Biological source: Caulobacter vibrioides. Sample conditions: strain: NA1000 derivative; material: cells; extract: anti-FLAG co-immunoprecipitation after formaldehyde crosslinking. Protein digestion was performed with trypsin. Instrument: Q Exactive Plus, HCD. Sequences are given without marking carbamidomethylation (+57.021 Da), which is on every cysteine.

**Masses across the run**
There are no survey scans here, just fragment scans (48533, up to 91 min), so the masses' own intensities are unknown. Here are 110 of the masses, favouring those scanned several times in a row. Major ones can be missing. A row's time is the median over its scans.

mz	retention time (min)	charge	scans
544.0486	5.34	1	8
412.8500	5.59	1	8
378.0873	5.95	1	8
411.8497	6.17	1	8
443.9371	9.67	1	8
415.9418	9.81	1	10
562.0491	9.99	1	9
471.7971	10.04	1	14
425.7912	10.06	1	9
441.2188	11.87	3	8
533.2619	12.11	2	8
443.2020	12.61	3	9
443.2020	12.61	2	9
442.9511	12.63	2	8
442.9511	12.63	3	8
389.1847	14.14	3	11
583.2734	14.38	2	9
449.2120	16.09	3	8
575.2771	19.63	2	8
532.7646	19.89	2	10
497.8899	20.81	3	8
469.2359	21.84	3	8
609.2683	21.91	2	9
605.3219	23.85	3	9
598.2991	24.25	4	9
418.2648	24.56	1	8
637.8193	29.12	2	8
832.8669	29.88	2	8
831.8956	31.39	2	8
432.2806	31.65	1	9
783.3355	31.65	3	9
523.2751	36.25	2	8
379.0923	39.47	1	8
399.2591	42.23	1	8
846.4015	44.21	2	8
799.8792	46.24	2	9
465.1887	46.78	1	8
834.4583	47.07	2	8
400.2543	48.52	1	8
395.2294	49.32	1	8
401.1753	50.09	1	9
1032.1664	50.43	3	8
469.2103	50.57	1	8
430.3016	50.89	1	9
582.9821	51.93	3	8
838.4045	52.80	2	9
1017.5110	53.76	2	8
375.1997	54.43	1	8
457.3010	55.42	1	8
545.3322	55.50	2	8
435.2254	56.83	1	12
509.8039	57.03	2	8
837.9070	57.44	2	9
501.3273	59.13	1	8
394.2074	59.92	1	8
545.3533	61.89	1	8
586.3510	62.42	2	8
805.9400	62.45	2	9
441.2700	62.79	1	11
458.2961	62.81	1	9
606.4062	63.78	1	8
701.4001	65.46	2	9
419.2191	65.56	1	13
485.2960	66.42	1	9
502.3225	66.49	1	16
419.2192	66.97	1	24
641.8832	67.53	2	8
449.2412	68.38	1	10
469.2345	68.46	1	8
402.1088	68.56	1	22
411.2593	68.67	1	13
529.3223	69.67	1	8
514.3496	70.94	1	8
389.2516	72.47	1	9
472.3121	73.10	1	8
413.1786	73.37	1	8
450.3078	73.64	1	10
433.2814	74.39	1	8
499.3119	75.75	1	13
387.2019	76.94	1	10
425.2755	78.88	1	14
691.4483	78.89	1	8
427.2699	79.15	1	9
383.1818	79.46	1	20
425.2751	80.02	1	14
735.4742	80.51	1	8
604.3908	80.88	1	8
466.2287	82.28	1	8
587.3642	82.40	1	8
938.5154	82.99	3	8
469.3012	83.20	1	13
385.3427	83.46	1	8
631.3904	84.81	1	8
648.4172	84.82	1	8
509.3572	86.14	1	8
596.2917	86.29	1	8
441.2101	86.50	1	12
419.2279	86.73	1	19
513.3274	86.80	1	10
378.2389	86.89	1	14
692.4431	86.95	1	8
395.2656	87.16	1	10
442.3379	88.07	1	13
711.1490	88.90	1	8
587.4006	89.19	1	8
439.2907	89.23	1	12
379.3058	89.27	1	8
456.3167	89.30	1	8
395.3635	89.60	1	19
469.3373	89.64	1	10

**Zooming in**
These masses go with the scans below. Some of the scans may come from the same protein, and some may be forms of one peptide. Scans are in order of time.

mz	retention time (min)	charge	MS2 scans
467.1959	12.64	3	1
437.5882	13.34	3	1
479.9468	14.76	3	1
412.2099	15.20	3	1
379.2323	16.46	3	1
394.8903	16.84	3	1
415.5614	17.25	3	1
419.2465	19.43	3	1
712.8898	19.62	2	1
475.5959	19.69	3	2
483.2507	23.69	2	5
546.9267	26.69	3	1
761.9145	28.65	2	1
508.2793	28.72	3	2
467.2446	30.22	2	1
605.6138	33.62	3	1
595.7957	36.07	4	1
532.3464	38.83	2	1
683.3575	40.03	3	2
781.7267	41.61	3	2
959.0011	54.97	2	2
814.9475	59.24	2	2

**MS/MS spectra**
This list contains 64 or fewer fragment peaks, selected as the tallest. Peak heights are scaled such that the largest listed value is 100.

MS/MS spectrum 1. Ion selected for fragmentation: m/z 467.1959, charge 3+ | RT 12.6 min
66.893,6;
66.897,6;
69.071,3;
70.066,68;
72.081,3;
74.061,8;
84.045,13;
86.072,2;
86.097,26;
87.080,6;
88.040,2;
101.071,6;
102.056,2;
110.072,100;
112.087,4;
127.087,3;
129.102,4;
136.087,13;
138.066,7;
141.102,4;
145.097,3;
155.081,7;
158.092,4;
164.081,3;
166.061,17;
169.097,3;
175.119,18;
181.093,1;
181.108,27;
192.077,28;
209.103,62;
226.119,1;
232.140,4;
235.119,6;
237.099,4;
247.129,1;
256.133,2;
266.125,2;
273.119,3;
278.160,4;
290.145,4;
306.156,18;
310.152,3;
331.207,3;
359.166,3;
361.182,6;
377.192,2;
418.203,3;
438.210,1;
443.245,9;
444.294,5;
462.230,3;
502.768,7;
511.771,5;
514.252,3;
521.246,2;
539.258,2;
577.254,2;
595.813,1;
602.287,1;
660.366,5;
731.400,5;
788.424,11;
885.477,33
Annotated peaks: no assignments
Likeliest peptide: none found
A peptide near this m/z would explain some peaks: AHPAHPGASELVGR, 3+, precursor 466.91. Ions: 175.119 [y1]; 209.103 [b2]; 232.140 [y2]; 306.156 [b3]; 331.207 [y3]; 377.192 [b4]; 444.294 [y4]; 514.252 [b5]; 660.366 [y6]; 731.400 [y7]; 788.424 [y8]; 885.477 [y9]

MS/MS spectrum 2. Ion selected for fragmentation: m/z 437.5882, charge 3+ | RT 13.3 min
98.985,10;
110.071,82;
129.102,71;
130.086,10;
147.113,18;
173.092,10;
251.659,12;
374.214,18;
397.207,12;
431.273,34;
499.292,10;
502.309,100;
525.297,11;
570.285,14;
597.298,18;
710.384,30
Annotated peaks: 147.113 [y1]; 431.273 [y4]; 502.309 [y5]; 251.659 [y5^2+]; 499.292 [y10^2+]; 597.298 [b6]; 710.384 [b7]; 129.102 [y1-H2O]; 130.086 [y1-NH3]; 397.207 [PADL internal]
Likeliest peptide: NAKPADLVAAGRK
How sure: 0.99

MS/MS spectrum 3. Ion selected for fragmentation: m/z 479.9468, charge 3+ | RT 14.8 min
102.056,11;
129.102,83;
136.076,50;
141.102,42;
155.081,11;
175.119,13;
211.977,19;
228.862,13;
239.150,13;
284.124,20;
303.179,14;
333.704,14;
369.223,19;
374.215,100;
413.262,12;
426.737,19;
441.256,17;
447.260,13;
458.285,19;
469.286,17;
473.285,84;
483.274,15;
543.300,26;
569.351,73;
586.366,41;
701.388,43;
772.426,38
Annotated peaks: 175.119 [y1]; 303.179 [y3]; 374.215 [y4]; 473.285 [y5]; 586.366 [y6]; 701.388 [y7]; 772.426 [y8]; 441.256 [b4]; 569.351 [b5]; 333.704 [b6^2+]; 369.223 [b7^2+]; 426.737 [b8^2+]; 483.274 [b9^2+]; 239.150 [b2-NH3]; 413.262 [a4]; 284.124 [PAD internal]
Likeliest peptide: VRNAKPADLVAAGR
How sure: 0.99

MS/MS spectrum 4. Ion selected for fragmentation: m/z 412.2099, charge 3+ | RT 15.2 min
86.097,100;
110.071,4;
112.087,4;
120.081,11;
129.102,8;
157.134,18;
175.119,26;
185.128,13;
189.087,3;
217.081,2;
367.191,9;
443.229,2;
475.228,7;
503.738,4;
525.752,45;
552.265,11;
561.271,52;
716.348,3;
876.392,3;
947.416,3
Annotated peaks: 175.119 [y1]; 367.191 [y5^2+]; 475.228 [y7^2+]; 525.752 [y8^2+]; 561.271 [y9^2+]; 185.128 [b2]; 716.348 [y5-NH3]; 552.265 [y9-H2O^2+]; 157.134 [a2]; 189.087 [TS internal]; 217.081 [SE internal]; 86.097 [imm(L/I)]; 112.087 [imm(R-NH3)]
Likeliest peptide: IATSETWRDR
How sure: 0.99

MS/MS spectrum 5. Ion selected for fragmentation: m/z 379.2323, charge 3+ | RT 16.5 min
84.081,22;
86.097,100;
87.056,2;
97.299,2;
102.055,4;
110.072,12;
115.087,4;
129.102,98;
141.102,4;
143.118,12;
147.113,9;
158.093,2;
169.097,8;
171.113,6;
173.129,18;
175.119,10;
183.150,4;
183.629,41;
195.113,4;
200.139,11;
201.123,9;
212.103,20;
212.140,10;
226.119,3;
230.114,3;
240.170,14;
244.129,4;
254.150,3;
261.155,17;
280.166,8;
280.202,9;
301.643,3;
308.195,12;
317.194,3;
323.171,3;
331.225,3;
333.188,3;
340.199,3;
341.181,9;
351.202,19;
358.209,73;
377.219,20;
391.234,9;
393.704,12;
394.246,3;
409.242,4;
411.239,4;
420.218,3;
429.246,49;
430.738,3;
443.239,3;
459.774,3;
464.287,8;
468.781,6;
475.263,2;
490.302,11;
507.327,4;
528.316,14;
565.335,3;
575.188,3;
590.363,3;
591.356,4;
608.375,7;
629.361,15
Annotated peaks: 147.113 [y1]; 261.155 [y2]; 358.209 [y3]; 429.246 [y4]; 528.316 [y5]; 629.361 [y6]; 468.781 [y9^2+]; 200.139 [b2]; 394.246 [b4]; 507.327 [b5]; 608.375 [b6]; 129.102 [y1-H2O]; 244.129 [y2-NH3]; 340.199 [y3-H2O]; 341.181 [y3-NH3]; 459.774 [y9-H2O^2+]; 280.166 [b3-NH3]; 377.219 [b4-NH3]; 490.302 [b5-NH3]; 590.363 [b6-H2O]; 591.356 [b6-NH3]; 141.102 [AP-CO internal]; 143.118 [VA-CO internal]; 169.097 [AP internal]; 171.113 [VA internal]; 173.129 [TV-CO internal]; 195.113 [PP internal]; 201.123 [TV internal]; 212.103 [PN internal]; 308.195 [PPI internal]; 409.242 [PPIT internal]; 84.081 [imm(K-NH3)]; 86.097 [imm(L/I)]; 87.056 [imm(N)]
Likeliest peptide: AKPPITVAPNK
How sure: 0.99

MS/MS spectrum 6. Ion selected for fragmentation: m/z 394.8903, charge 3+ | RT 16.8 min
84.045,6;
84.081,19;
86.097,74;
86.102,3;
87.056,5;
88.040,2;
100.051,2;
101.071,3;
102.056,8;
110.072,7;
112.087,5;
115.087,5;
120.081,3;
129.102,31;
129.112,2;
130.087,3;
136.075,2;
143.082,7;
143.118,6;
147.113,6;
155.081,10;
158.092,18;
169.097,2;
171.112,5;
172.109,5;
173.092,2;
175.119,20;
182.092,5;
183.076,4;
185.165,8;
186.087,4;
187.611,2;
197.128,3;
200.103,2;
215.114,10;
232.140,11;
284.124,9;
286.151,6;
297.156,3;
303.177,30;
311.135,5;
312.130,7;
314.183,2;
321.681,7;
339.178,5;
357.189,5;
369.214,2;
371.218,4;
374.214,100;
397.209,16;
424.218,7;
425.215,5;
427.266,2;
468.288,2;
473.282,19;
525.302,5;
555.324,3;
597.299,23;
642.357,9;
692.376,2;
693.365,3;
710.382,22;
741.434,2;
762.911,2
Compared with scan 2, the neutral mass is about 128.09 Da lighter. Recurring here: that scan's b6 and b7. Moved by the same mass, divided by the ion's charge: scan 2's y4 to 303.177 (y3 here), y5 to 374.214 (y4 here), y5^2+ to 187.611 (y4^2+ here).
Annotated peaks: 175.119 [y1]; 232.140 [y2]; 303.177 [y3]; 374.214 [y4]; 187.611 [y4^2+]; 473.282 [y5]; 186.087 [b2]; 314.183 [b3]; 597.299 [b6]; 710.382 [b7]; 215.114 [y2-NH3]; 286.151 [y3-NH3]; 357.189 [y4-NH3]; 297.156 [b3-NH3]; 692.376 [b7-H2O]; 87.056 [a1]; 158.092 [a2]; 115.087 [AA-CO internal]; 143.082 [AA internal]; 143.118 [VA-CO internal]; 169.097 [PA internal]; 171.112 [VA internal]; 200.103 [AAG internal]; 284.124 [PAD internal]; 397.209 [PADL internal]; 84.081 [imm(K-NH3)]; 86.097 [imm(L/I)]; 88.040 [imm(D)]; 112.087 [imm(R-NH3)]; 129.112 [imm(R)]
Likeliest peptide: NAKPADLVAAGR
How sure: 0.99

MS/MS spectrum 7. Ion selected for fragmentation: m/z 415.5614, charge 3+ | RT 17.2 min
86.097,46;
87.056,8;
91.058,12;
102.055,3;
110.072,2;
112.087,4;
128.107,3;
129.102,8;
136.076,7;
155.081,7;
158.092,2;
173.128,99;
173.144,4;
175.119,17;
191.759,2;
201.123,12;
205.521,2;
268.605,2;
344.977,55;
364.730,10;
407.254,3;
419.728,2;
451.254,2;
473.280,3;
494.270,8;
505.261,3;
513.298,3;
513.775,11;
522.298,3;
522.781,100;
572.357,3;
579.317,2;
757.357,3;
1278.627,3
Annotated peaks: 175.119 [y1]; 473.280 [y4]; 572.357 [y5]; 364.730 [y6^2+]; 494.270 [y9^2+]; 522.781 [y10^2+]; 579.317 [y11^2+]; 201.123 [b2]; 158.092 [y1-NH3]; 513.775 [y10-H2O^2+]; 173.128 [a2]; 86.097 [imm(L/I)]; 87.056 [imm(N)]; 112.087 [imm(R-NH3)]
Likeliest peptide: SLGSGDRVANLR
How sure: 0.99

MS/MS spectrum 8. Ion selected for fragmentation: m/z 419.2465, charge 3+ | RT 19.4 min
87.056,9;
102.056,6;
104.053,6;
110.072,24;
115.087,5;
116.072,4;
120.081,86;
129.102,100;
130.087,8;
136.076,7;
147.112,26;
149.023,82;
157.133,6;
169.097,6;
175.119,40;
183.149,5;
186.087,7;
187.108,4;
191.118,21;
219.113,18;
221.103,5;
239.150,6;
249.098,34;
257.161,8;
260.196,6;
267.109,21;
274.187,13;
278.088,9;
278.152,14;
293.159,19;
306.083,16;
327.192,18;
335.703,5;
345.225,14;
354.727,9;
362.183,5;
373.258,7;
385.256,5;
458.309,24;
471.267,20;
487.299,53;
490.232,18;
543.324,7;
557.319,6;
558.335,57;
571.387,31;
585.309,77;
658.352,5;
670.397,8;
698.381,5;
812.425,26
Annotated peaks: 175.119 [y1]; 274.187 [y2]; 373.258 [y3]; 487.299 [y4]; 558.335 [y5]; 471.267 [b4]; 585.309 [b5]; 293.159 [b5^2+]; 257.161 [y2-NH3]; 239.150 [b2-NH3]; 120.081 [b2-NH3^2+]; 557.319 [a5]; 87.056 [imm(N)]
Likeliest peptide: VRTNNLANVVR
How sure: 0.99

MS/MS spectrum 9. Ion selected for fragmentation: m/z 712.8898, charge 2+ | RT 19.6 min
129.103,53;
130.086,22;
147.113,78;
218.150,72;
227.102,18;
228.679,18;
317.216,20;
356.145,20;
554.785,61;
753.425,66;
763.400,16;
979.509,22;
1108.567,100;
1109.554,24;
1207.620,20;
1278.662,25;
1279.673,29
Annotated peaks: 147.113 [y1]; 218.150 [y2]; 317.216 [y3]; 753.425 [b7]; 979.509 [b9]; 1108.567 [b10]; 554.785 [b10^2+]; 1207.620 [b11]; 1278.662 [b12]; 129.103 [y1-H2O]; 130.086 [y1-NH3]; 227.102 [PE internal]; 356.145 [PEE internal]; 1279.673 [b12 iso1]
Likeliest peptide: LLRDGPTPEEVAK
How sure: 0.90

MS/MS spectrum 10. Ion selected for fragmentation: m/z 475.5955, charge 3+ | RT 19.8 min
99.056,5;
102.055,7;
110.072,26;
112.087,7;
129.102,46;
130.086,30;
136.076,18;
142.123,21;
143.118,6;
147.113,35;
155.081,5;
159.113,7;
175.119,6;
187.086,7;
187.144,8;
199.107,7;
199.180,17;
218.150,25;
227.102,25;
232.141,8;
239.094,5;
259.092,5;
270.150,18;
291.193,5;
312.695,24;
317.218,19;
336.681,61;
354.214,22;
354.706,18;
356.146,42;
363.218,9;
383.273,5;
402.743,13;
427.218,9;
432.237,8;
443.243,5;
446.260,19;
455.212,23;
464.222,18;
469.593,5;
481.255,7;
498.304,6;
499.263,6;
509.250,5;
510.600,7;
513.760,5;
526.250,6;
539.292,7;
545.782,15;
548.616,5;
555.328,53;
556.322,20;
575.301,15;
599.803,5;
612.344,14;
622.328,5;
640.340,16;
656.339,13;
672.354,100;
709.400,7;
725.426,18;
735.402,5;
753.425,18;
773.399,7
The same neutral mass as scan 9, at another charge and at about the same time. Shared peaks include that scan's b7, y1, y2 and y3.
Annotated peaks: 147.113 [y1]; 218.150 [y2]; 317.218 [y3]; 159.113 [y3^2+]; 446.260 [y4]; 575.301 [y5]; 672.354 [y6]; 336.681 [y6^2+]; 773.399 [y7]; 599.803 [y11^2+]; 656.339 [y12^2+]; 383.273 [b3]; 498.304 [b4]; 555.328 [b5]; 753.425 [b7]; 129.102 [y1-H2O]; 130.086 [y1-NH3]; 427.218 [y8-NH3^2+]; 735.402 [b7-H2O]; 481.255 [b9-H2O^2+]; 545.782 [b10-H2O^2+]; 199.180 [a2]; 725.426 [a7]; 469.593 [p-H2O^3+]; 155.081 [GP internal]; 199.107 [PT internal]; 227.102 [PE internal]; 259.092 [EE internal]; 356.146 [PEE internal]; 455.212 [PEEV internal]; 526.250 [PEEVA internal]; 102.055 [imm(E)]; 112.087 [imm(R-NH3)]
Likeliest peptide: LLRDGPTPEEVAK
How sure: 0.99

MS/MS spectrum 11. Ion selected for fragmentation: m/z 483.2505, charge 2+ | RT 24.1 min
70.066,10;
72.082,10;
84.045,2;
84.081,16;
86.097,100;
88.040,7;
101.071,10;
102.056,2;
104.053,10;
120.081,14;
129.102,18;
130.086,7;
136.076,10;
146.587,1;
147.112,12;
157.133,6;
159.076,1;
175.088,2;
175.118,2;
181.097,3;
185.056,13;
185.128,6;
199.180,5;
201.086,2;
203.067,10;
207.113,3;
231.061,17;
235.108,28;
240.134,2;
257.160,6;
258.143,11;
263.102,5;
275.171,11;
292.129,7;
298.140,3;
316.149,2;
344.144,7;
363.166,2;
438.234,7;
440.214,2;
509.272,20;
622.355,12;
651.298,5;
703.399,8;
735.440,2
Annotated peaks: 147.112 [y1]; 275.171 [y2]; 438.234 [y3]; 509.272 [y4]; 622.355 [y5]; 735.440 [y6]; 231.061 [b2]; 344.144 [b3]; 129.102 [y1-H2O]; 130.086 [y1-NH3]; 257.160 [y2-H2O]; 258.143 [y2-NH3]; 88.040 [a1]; 203.067 [a2]; 316.149 [a3]; 157.133 [IA-CO internal]; 185.128 [IA internal]; 207.113 [AY-CO internal]; 235.108 [AY internal]; 292.129 [YQ internal]; 363.166 [AYQ internal]; 84.045 [imm(Q-NH3)]; 84.081 [imm(K-NH3)]; 86.097 [imm(L/I)]; 101.071 [imm(Q)]; 136.076 [imm(Y)]
Likeliest peptide: DDLIAYQK
How sure: 0.99

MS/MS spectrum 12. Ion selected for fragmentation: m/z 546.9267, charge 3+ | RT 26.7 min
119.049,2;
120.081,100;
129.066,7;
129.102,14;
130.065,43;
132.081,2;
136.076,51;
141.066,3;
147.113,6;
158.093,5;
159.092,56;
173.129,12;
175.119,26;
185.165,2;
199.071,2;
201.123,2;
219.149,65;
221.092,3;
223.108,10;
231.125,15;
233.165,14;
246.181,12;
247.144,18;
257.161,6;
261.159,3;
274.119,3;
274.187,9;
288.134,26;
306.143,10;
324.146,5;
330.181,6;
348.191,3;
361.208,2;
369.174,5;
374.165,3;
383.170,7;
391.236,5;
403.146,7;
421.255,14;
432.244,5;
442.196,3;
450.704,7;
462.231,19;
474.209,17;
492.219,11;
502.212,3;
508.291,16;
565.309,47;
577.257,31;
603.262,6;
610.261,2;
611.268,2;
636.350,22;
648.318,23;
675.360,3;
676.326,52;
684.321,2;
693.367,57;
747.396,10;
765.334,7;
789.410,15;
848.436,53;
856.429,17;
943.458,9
Annotated peaks: 175.119 [y1]; 274.187 [y2]; 421.255 [y3]; 508.291 [y4]; 565.309 [y5]; 636.350 [y6]; 693.367 [y7]; 856.429 [y8]; 943.458 [y9]; 502.212 [b8^2+]; 158.093 [y1-NH3]; 257.161 [y2-NH3]; 675.360 [y7-H2O]; 492.219 [b4-H2O]; 765.334 [b6-H2O]; 383.170 [b6-H2O^2+]; 129.066 [GA internal]; 221.092 [YG internal]; 274.119 [WS internal]; 324.146 [HW internal]; 120.081 [imm(F)]; 136.076 [imm(Y)]; 159.092 [imm(W)]
Likeliest peptide: EDKHWSYGAGSFVR
How sure: 0.99
Probably co-isolated: FVTVSEADVK, 2+, precursor 547.79. Ions: 147.113 [y1]; 246.181 [y2]; 247.144 [b2]; 348.191 [b3]; 361.208 [y3]; 432.244 [y4]; 648.318 [y6]; 848.436 [y8]

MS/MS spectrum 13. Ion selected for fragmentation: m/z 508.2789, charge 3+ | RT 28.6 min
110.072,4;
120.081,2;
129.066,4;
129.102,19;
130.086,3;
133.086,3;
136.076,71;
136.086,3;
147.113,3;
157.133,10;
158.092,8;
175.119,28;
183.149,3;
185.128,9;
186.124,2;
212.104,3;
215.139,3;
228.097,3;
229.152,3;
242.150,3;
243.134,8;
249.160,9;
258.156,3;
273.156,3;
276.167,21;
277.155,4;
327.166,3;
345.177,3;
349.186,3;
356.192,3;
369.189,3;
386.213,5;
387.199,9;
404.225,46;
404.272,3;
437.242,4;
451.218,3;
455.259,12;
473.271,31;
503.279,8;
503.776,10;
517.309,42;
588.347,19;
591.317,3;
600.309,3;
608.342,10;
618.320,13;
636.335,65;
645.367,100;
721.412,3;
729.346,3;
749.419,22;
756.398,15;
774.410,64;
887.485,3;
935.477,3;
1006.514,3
Annotated peaks: 175.119 [y1]; 276.167 [y2]; 404.225 [y3]; 517.309 [y4]; 588.347 [y5]; 645.367 [y6]; 774.410 [y7]; 186.124 [b2]; 273.156 [b3]; 473.271 [b5]; 636.335 [b6]; 749.419 [b7]; 935.477 [b9]; 1006.514 [b10]; 158.092 [y1-NH3]; 258.156 [y2-H2O]; 386.213 [y3-H2O]; 387.199 [y3-NH3]; 756.398 [y7-H2O]; 356.192 [b4-H2O]; 455.259 [b5-H2O]; 618.320 [b6-H2O]; 608.342 [a6]; 129.066 [GA internal]; 157.133 [AL-CO internal]; 185.128 [AL internal]; 215.139 [IE-CO internal]; 242.150 [LQ internal]; 243.134 [IE internal]; 249.160 [YI-CO internal]; 277.155 [YI internal]; 345.177 [GSTV internal]; 451.218 [STVY internal]; 136.076 [imm(Y)]
Likeliest peptide: KGSTVYIEGALQTR
How sure: 0.99

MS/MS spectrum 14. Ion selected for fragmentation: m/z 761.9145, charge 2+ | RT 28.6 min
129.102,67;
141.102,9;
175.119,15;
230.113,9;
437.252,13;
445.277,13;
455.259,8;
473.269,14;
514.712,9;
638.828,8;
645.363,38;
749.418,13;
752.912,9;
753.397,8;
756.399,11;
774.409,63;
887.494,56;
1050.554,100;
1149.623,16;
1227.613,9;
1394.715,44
Same neutral mass as scan 13, in a different charge state and at about the same time. Shared peaks include scan 13's b5, b7, y1, y6 and y7.
Annotated peaks: 175.119 [y1]; 645.363 [y6]; 774.409 [y7]; 887.494 [y8]; 1050.554 [y9]; 1149.623 [y10]; 1394.715 [y13]; 473.269 [b5]; 749.418 [b7]; 756.399 [y7-H2O]; 455.259 [b5-H2O]; 445.277 [a5]; 752.912 [p-H2O^2+]; 753.397 [p-NH3^2+]; 230.113 [QT internal]
Likeliest peptide: KGSTVYIEGALQTR
How sure: 0.99

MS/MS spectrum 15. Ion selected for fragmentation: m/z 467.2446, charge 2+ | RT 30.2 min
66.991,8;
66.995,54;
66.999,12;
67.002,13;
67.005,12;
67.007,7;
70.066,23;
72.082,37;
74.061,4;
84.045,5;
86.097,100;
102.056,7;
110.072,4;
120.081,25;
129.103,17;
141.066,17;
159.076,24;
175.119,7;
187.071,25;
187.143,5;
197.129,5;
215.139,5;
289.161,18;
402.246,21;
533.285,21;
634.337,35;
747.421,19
Annotated peaks: 175.119 [y1]; 289.161 [y3]; 402.246 [y4]; 533.285 [y5]; 634.337 [y6]; 747.421 [y7]; 187.071 [b2]; 159.076 [a2]; 187.143 [LT-CO internal]; 197.129 [LT-H2O internal]; 215.139 [LT internal]; 74.061 [imm(T)]; 84.045 [imm(E-H2O)]; 86.097 [imm(L/I)]; 102.056 [imm(E)]
Likeliest peptide: GELTMLGGR
How sure: 0.99

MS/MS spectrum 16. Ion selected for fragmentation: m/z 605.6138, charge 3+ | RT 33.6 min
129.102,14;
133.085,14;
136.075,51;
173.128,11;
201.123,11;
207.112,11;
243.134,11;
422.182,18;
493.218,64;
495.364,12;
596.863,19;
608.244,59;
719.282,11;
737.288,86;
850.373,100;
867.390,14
Annotated peaks: 422.182 [y3]; 493.218 [y4]; 608.244 [y5]; 737.288 [y6]; 850.373 [y7]; 201.123 [b2]; 719.282 [y6-H2O]; 173.128 [a2]; 243.134 [LE internal]; 136.075 [imm(Y)]
Likeliest peptide: ISYATSNEVLEDACSR
How sure: 0.90

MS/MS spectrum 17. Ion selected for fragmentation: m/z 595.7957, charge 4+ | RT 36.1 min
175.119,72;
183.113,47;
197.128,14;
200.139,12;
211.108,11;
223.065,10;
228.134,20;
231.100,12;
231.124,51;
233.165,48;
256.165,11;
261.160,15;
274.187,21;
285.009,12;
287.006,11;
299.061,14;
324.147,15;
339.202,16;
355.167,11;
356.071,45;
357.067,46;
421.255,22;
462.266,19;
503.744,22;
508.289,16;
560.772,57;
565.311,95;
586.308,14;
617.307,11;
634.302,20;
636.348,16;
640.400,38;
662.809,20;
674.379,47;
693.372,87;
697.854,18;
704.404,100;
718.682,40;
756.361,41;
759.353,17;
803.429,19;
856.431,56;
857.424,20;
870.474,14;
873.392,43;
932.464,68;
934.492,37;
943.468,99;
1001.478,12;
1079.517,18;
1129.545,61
Compared with scan 12, this peptide measures about 741.40 Da heavier. Recurring here: scan 12's y2, y3, y4, y5, y6, y7, y8 and y9.
Annotated peaks: 175.119 [y1]; 274.187 [y2]; 421.255 [y3]; 508.289 [y4]; 565.311 [y5]; 636.348 [y6]; 693.372 [y7]; 856.431 [y8]; 943.468 [y9]; 1129.545 [y10]; 697.854 [y12^2+]; 756.361 [y19^3+]; 228.134 [b2]; 586.308 [b5]; 211.108 [b2-NH3]; 617.307 [b10-H2O^2+]; 200.139 [a2]; 324.147 [HW internal]
Likeliest peptide: LNMNLREDKHWSYGAGSFVR
How sure: 0.99

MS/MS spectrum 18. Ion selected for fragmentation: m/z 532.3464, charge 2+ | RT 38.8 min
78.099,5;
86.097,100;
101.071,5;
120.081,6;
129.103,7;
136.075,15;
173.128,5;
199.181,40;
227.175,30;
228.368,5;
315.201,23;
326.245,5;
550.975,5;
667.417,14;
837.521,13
Annotated peaks: 315.201 [y3]; 667.417 [y7]; 837.521 [y9]; 227.175 [b2]; 326.245 [b3]; 129.103 [y1-H2O]; 199.181 [a2]; 86.097 [imm(L/I)]
Likeliest peptide: IIVAPALAPAK
How sure: 0.90

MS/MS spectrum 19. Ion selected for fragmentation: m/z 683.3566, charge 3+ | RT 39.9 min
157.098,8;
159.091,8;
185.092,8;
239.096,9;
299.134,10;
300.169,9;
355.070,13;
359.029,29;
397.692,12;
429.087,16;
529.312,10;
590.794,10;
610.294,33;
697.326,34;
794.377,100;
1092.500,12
Annotated peaks: 610.294 [y6]; 697.326 [y7]; 794.377 [y8]; 397.692 [y8^2+]; 1092.500 [y11]; 529.312 [b4]; 157.098 [SP-CO internal]; 185.092 [SP internal]; 299.134 [NSP internal]; 300.169 [WL internal]; 159.091 [imm(W)]
Likeliest peptide: TKWLIINSPSNPSGGAYSR
How sure: 0.90

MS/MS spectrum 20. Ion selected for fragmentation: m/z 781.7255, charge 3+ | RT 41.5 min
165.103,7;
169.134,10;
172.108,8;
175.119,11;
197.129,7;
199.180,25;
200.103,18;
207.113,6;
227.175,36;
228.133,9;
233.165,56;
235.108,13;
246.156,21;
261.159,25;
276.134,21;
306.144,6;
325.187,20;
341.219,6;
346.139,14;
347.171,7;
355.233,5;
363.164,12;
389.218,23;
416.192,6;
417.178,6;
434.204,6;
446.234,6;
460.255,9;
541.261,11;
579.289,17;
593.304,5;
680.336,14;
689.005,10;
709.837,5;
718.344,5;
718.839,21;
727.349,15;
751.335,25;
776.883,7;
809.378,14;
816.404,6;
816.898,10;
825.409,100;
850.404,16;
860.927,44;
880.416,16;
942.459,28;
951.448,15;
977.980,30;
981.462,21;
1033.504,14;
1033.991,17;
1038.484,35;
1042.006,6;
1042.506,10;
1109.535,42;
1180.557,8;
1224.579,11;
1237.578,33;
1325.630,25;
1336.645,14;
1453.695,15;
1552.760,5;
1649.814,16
Annotated peaks: 175.119 [y1]; 246.156 [y2]; 446.234 [y4]; 593.304 [y5]; 680.336 [y6]; 809.378 [y7]; 880.416 [y8]; 981.462 [y9]; 1224.579 [y11]; 1325.630 [y12]; 1453.695 [y13]; 727.349 [y13^2+]; 1552.760 [y14]; 776.883 [y14^2+]; 1649.814 [y15]; 825.409 [y15^2+]; 860.927 [y16^2+]; 942.459 [y17^2+]; 977.980 [y18^2+]; 1042.006 [y19^2+]; 261.159 [b2]; 389.218 [b3]; 460.255 [b4]; 718.344 [y13-H2O^2+]; 718.839 [y13-NH3^2+]; 816.404 [y15-H2O^2+]; 816.898 [y15-NH3^2+]; 233.165 [a2]; 169.134 [PV-CO internal]; 172.108 [QA-CO internal]; 197.129 [PV internal]; 200.103 [QA internal]; 207.113 [AY-CO internal]; 228.133 [VQ internal]; 235.108 [AY internal]; 276.134 [FQ internal]; 306.144 [AYA internal]; 325.187 [PVQ internal]; 347.171 [FQA internal]; 363.164 [QAY internal]; 434.204 [QAYA internal]; 541.261 [PVQTD internal]; 1042.506 [y19^2+ iso1]
Likeliest peptide: LFQAYAPVQTDKTAESFAEAR
How sure: 0.99
Probably co-isolated: LLVGAASTVGDAGFER, 2+, precursor 781.91. Ions: 227.175 [b2]; 579.289 [y5]; 751.335 [y7]; 850.404 [y8]; 951.448 [y9]; 1038.484 [y10]; 1180.557 [y12]; 1237.578 [y13]; 1336.645 [y14]

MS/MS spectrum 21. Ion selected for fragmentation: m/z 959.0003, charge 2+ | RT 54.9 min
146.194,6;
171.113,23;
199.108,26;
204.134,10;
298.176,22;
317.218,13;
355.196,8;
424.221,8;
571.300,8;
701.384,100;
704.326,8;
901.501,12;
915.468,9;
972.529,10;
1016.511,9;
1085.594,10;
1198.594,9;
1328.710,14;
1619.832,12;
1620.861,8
Annotated peaks: no assignments
Likeliest peptide: no confident match

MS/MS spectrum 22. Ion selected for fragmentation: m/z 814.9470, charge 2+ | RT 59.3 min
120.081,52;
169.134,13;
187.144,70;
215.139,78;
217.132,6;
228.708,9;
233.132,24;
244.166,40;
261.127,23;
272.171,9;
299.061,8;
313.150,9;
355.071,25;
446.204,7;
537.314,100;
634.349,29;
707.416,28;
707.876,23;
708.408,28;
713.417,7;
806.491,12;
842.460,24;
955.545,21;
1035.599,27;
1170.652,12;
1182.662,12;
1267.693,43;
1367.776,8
Annotated peaks: no assignments
Likeliest peptide: none found

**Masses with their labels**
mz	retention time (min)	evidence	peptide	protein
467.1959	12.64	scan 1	unknown	-
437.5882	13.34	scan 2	NAKPADLVAAGRK	M16 family peptidase (A0A0H3CB39)
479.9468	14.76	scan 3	VRNAKPADLVAAGR	M16 family peptidase (A0A0H3CB39)
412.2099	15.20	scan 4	IATSETWRDR	ssb
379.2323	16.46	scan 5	AKPPITVAPNK	M16 family peptidase (A0A0H3CB39)
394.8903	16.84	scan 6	NAKPADLVAAGR	M16 family peptidase (A0A0H3CB39)
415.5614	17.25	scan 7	SLGSGDRVANLR	ssb
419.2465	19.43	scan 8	VRTNNLANVVR	M16 family peptidase (A0A0H3CB39)
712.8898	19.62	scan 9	LLRDGPTPEEVAK	M16 family peptidase (A0A0H3CB39)
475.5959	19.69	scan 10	LLRDGPTPEEVAK	M16 family peptidase (A0A0H3CB39)
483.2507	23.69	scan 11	DDLIAYQK	M16 family peptidase (A0A0H3CB39)
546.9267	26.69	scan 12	EDKHWSYGAGSFVR	M16 family peptidase (A0A0H3CB39)
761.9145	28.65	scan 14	KGSTVYIEGALQTR	ssb
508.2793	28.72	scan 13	KGSTVYIEGALQTR	ssb
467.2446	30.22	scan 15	GELTMLGGR	ssb
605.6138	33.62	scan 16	ISYATSNEVLEDACSR	Aminotransferase (A0A0H3C8I0)
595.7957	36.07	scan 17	LNMNLREDKHWSYGAGSFVR	M16 family peptidase (A0A0H3CB39)
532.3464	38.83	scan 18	IIVAPALAPAK	Endoglucanase H (A0A0H3C9N9)
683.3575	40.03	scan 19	TKWLIINSPSNPSGGAYSR	Aminotransferase (A0A0H3C8I0)
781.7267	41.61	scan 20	LFQAYAPVQTDKTAESFAEAR	M16 family peptidase (A0A0H3CB39)
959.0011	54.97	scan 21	unknown	-
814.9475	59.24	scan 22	unknown	-

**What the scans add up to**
- Scans 2, 3, 5, 6, 8, 9, 10, 11, 12, 17 and 20: 10 peptides of M16 family peptidase (CCNA_02661, A0A0H3CB39). These scans cover residues 388-411, 446-460, 669-676, 715-725, 773-792 and 799-819 of its 935 residues.
- Scans 4, 7, 13, 14 and 15: 4 peptides of Single-stranded DNA-binding protein (ssb, Q9A894). These scans cover residues 22-43, 74-87 and 109-117 of its 167 residues.
- Scans 16 and 19: 2 peptides of Aminotransferase (CCNA_01603, A0A0H3C8I0). These scans cover residues 165-183 and 376-391 of its 400 residues.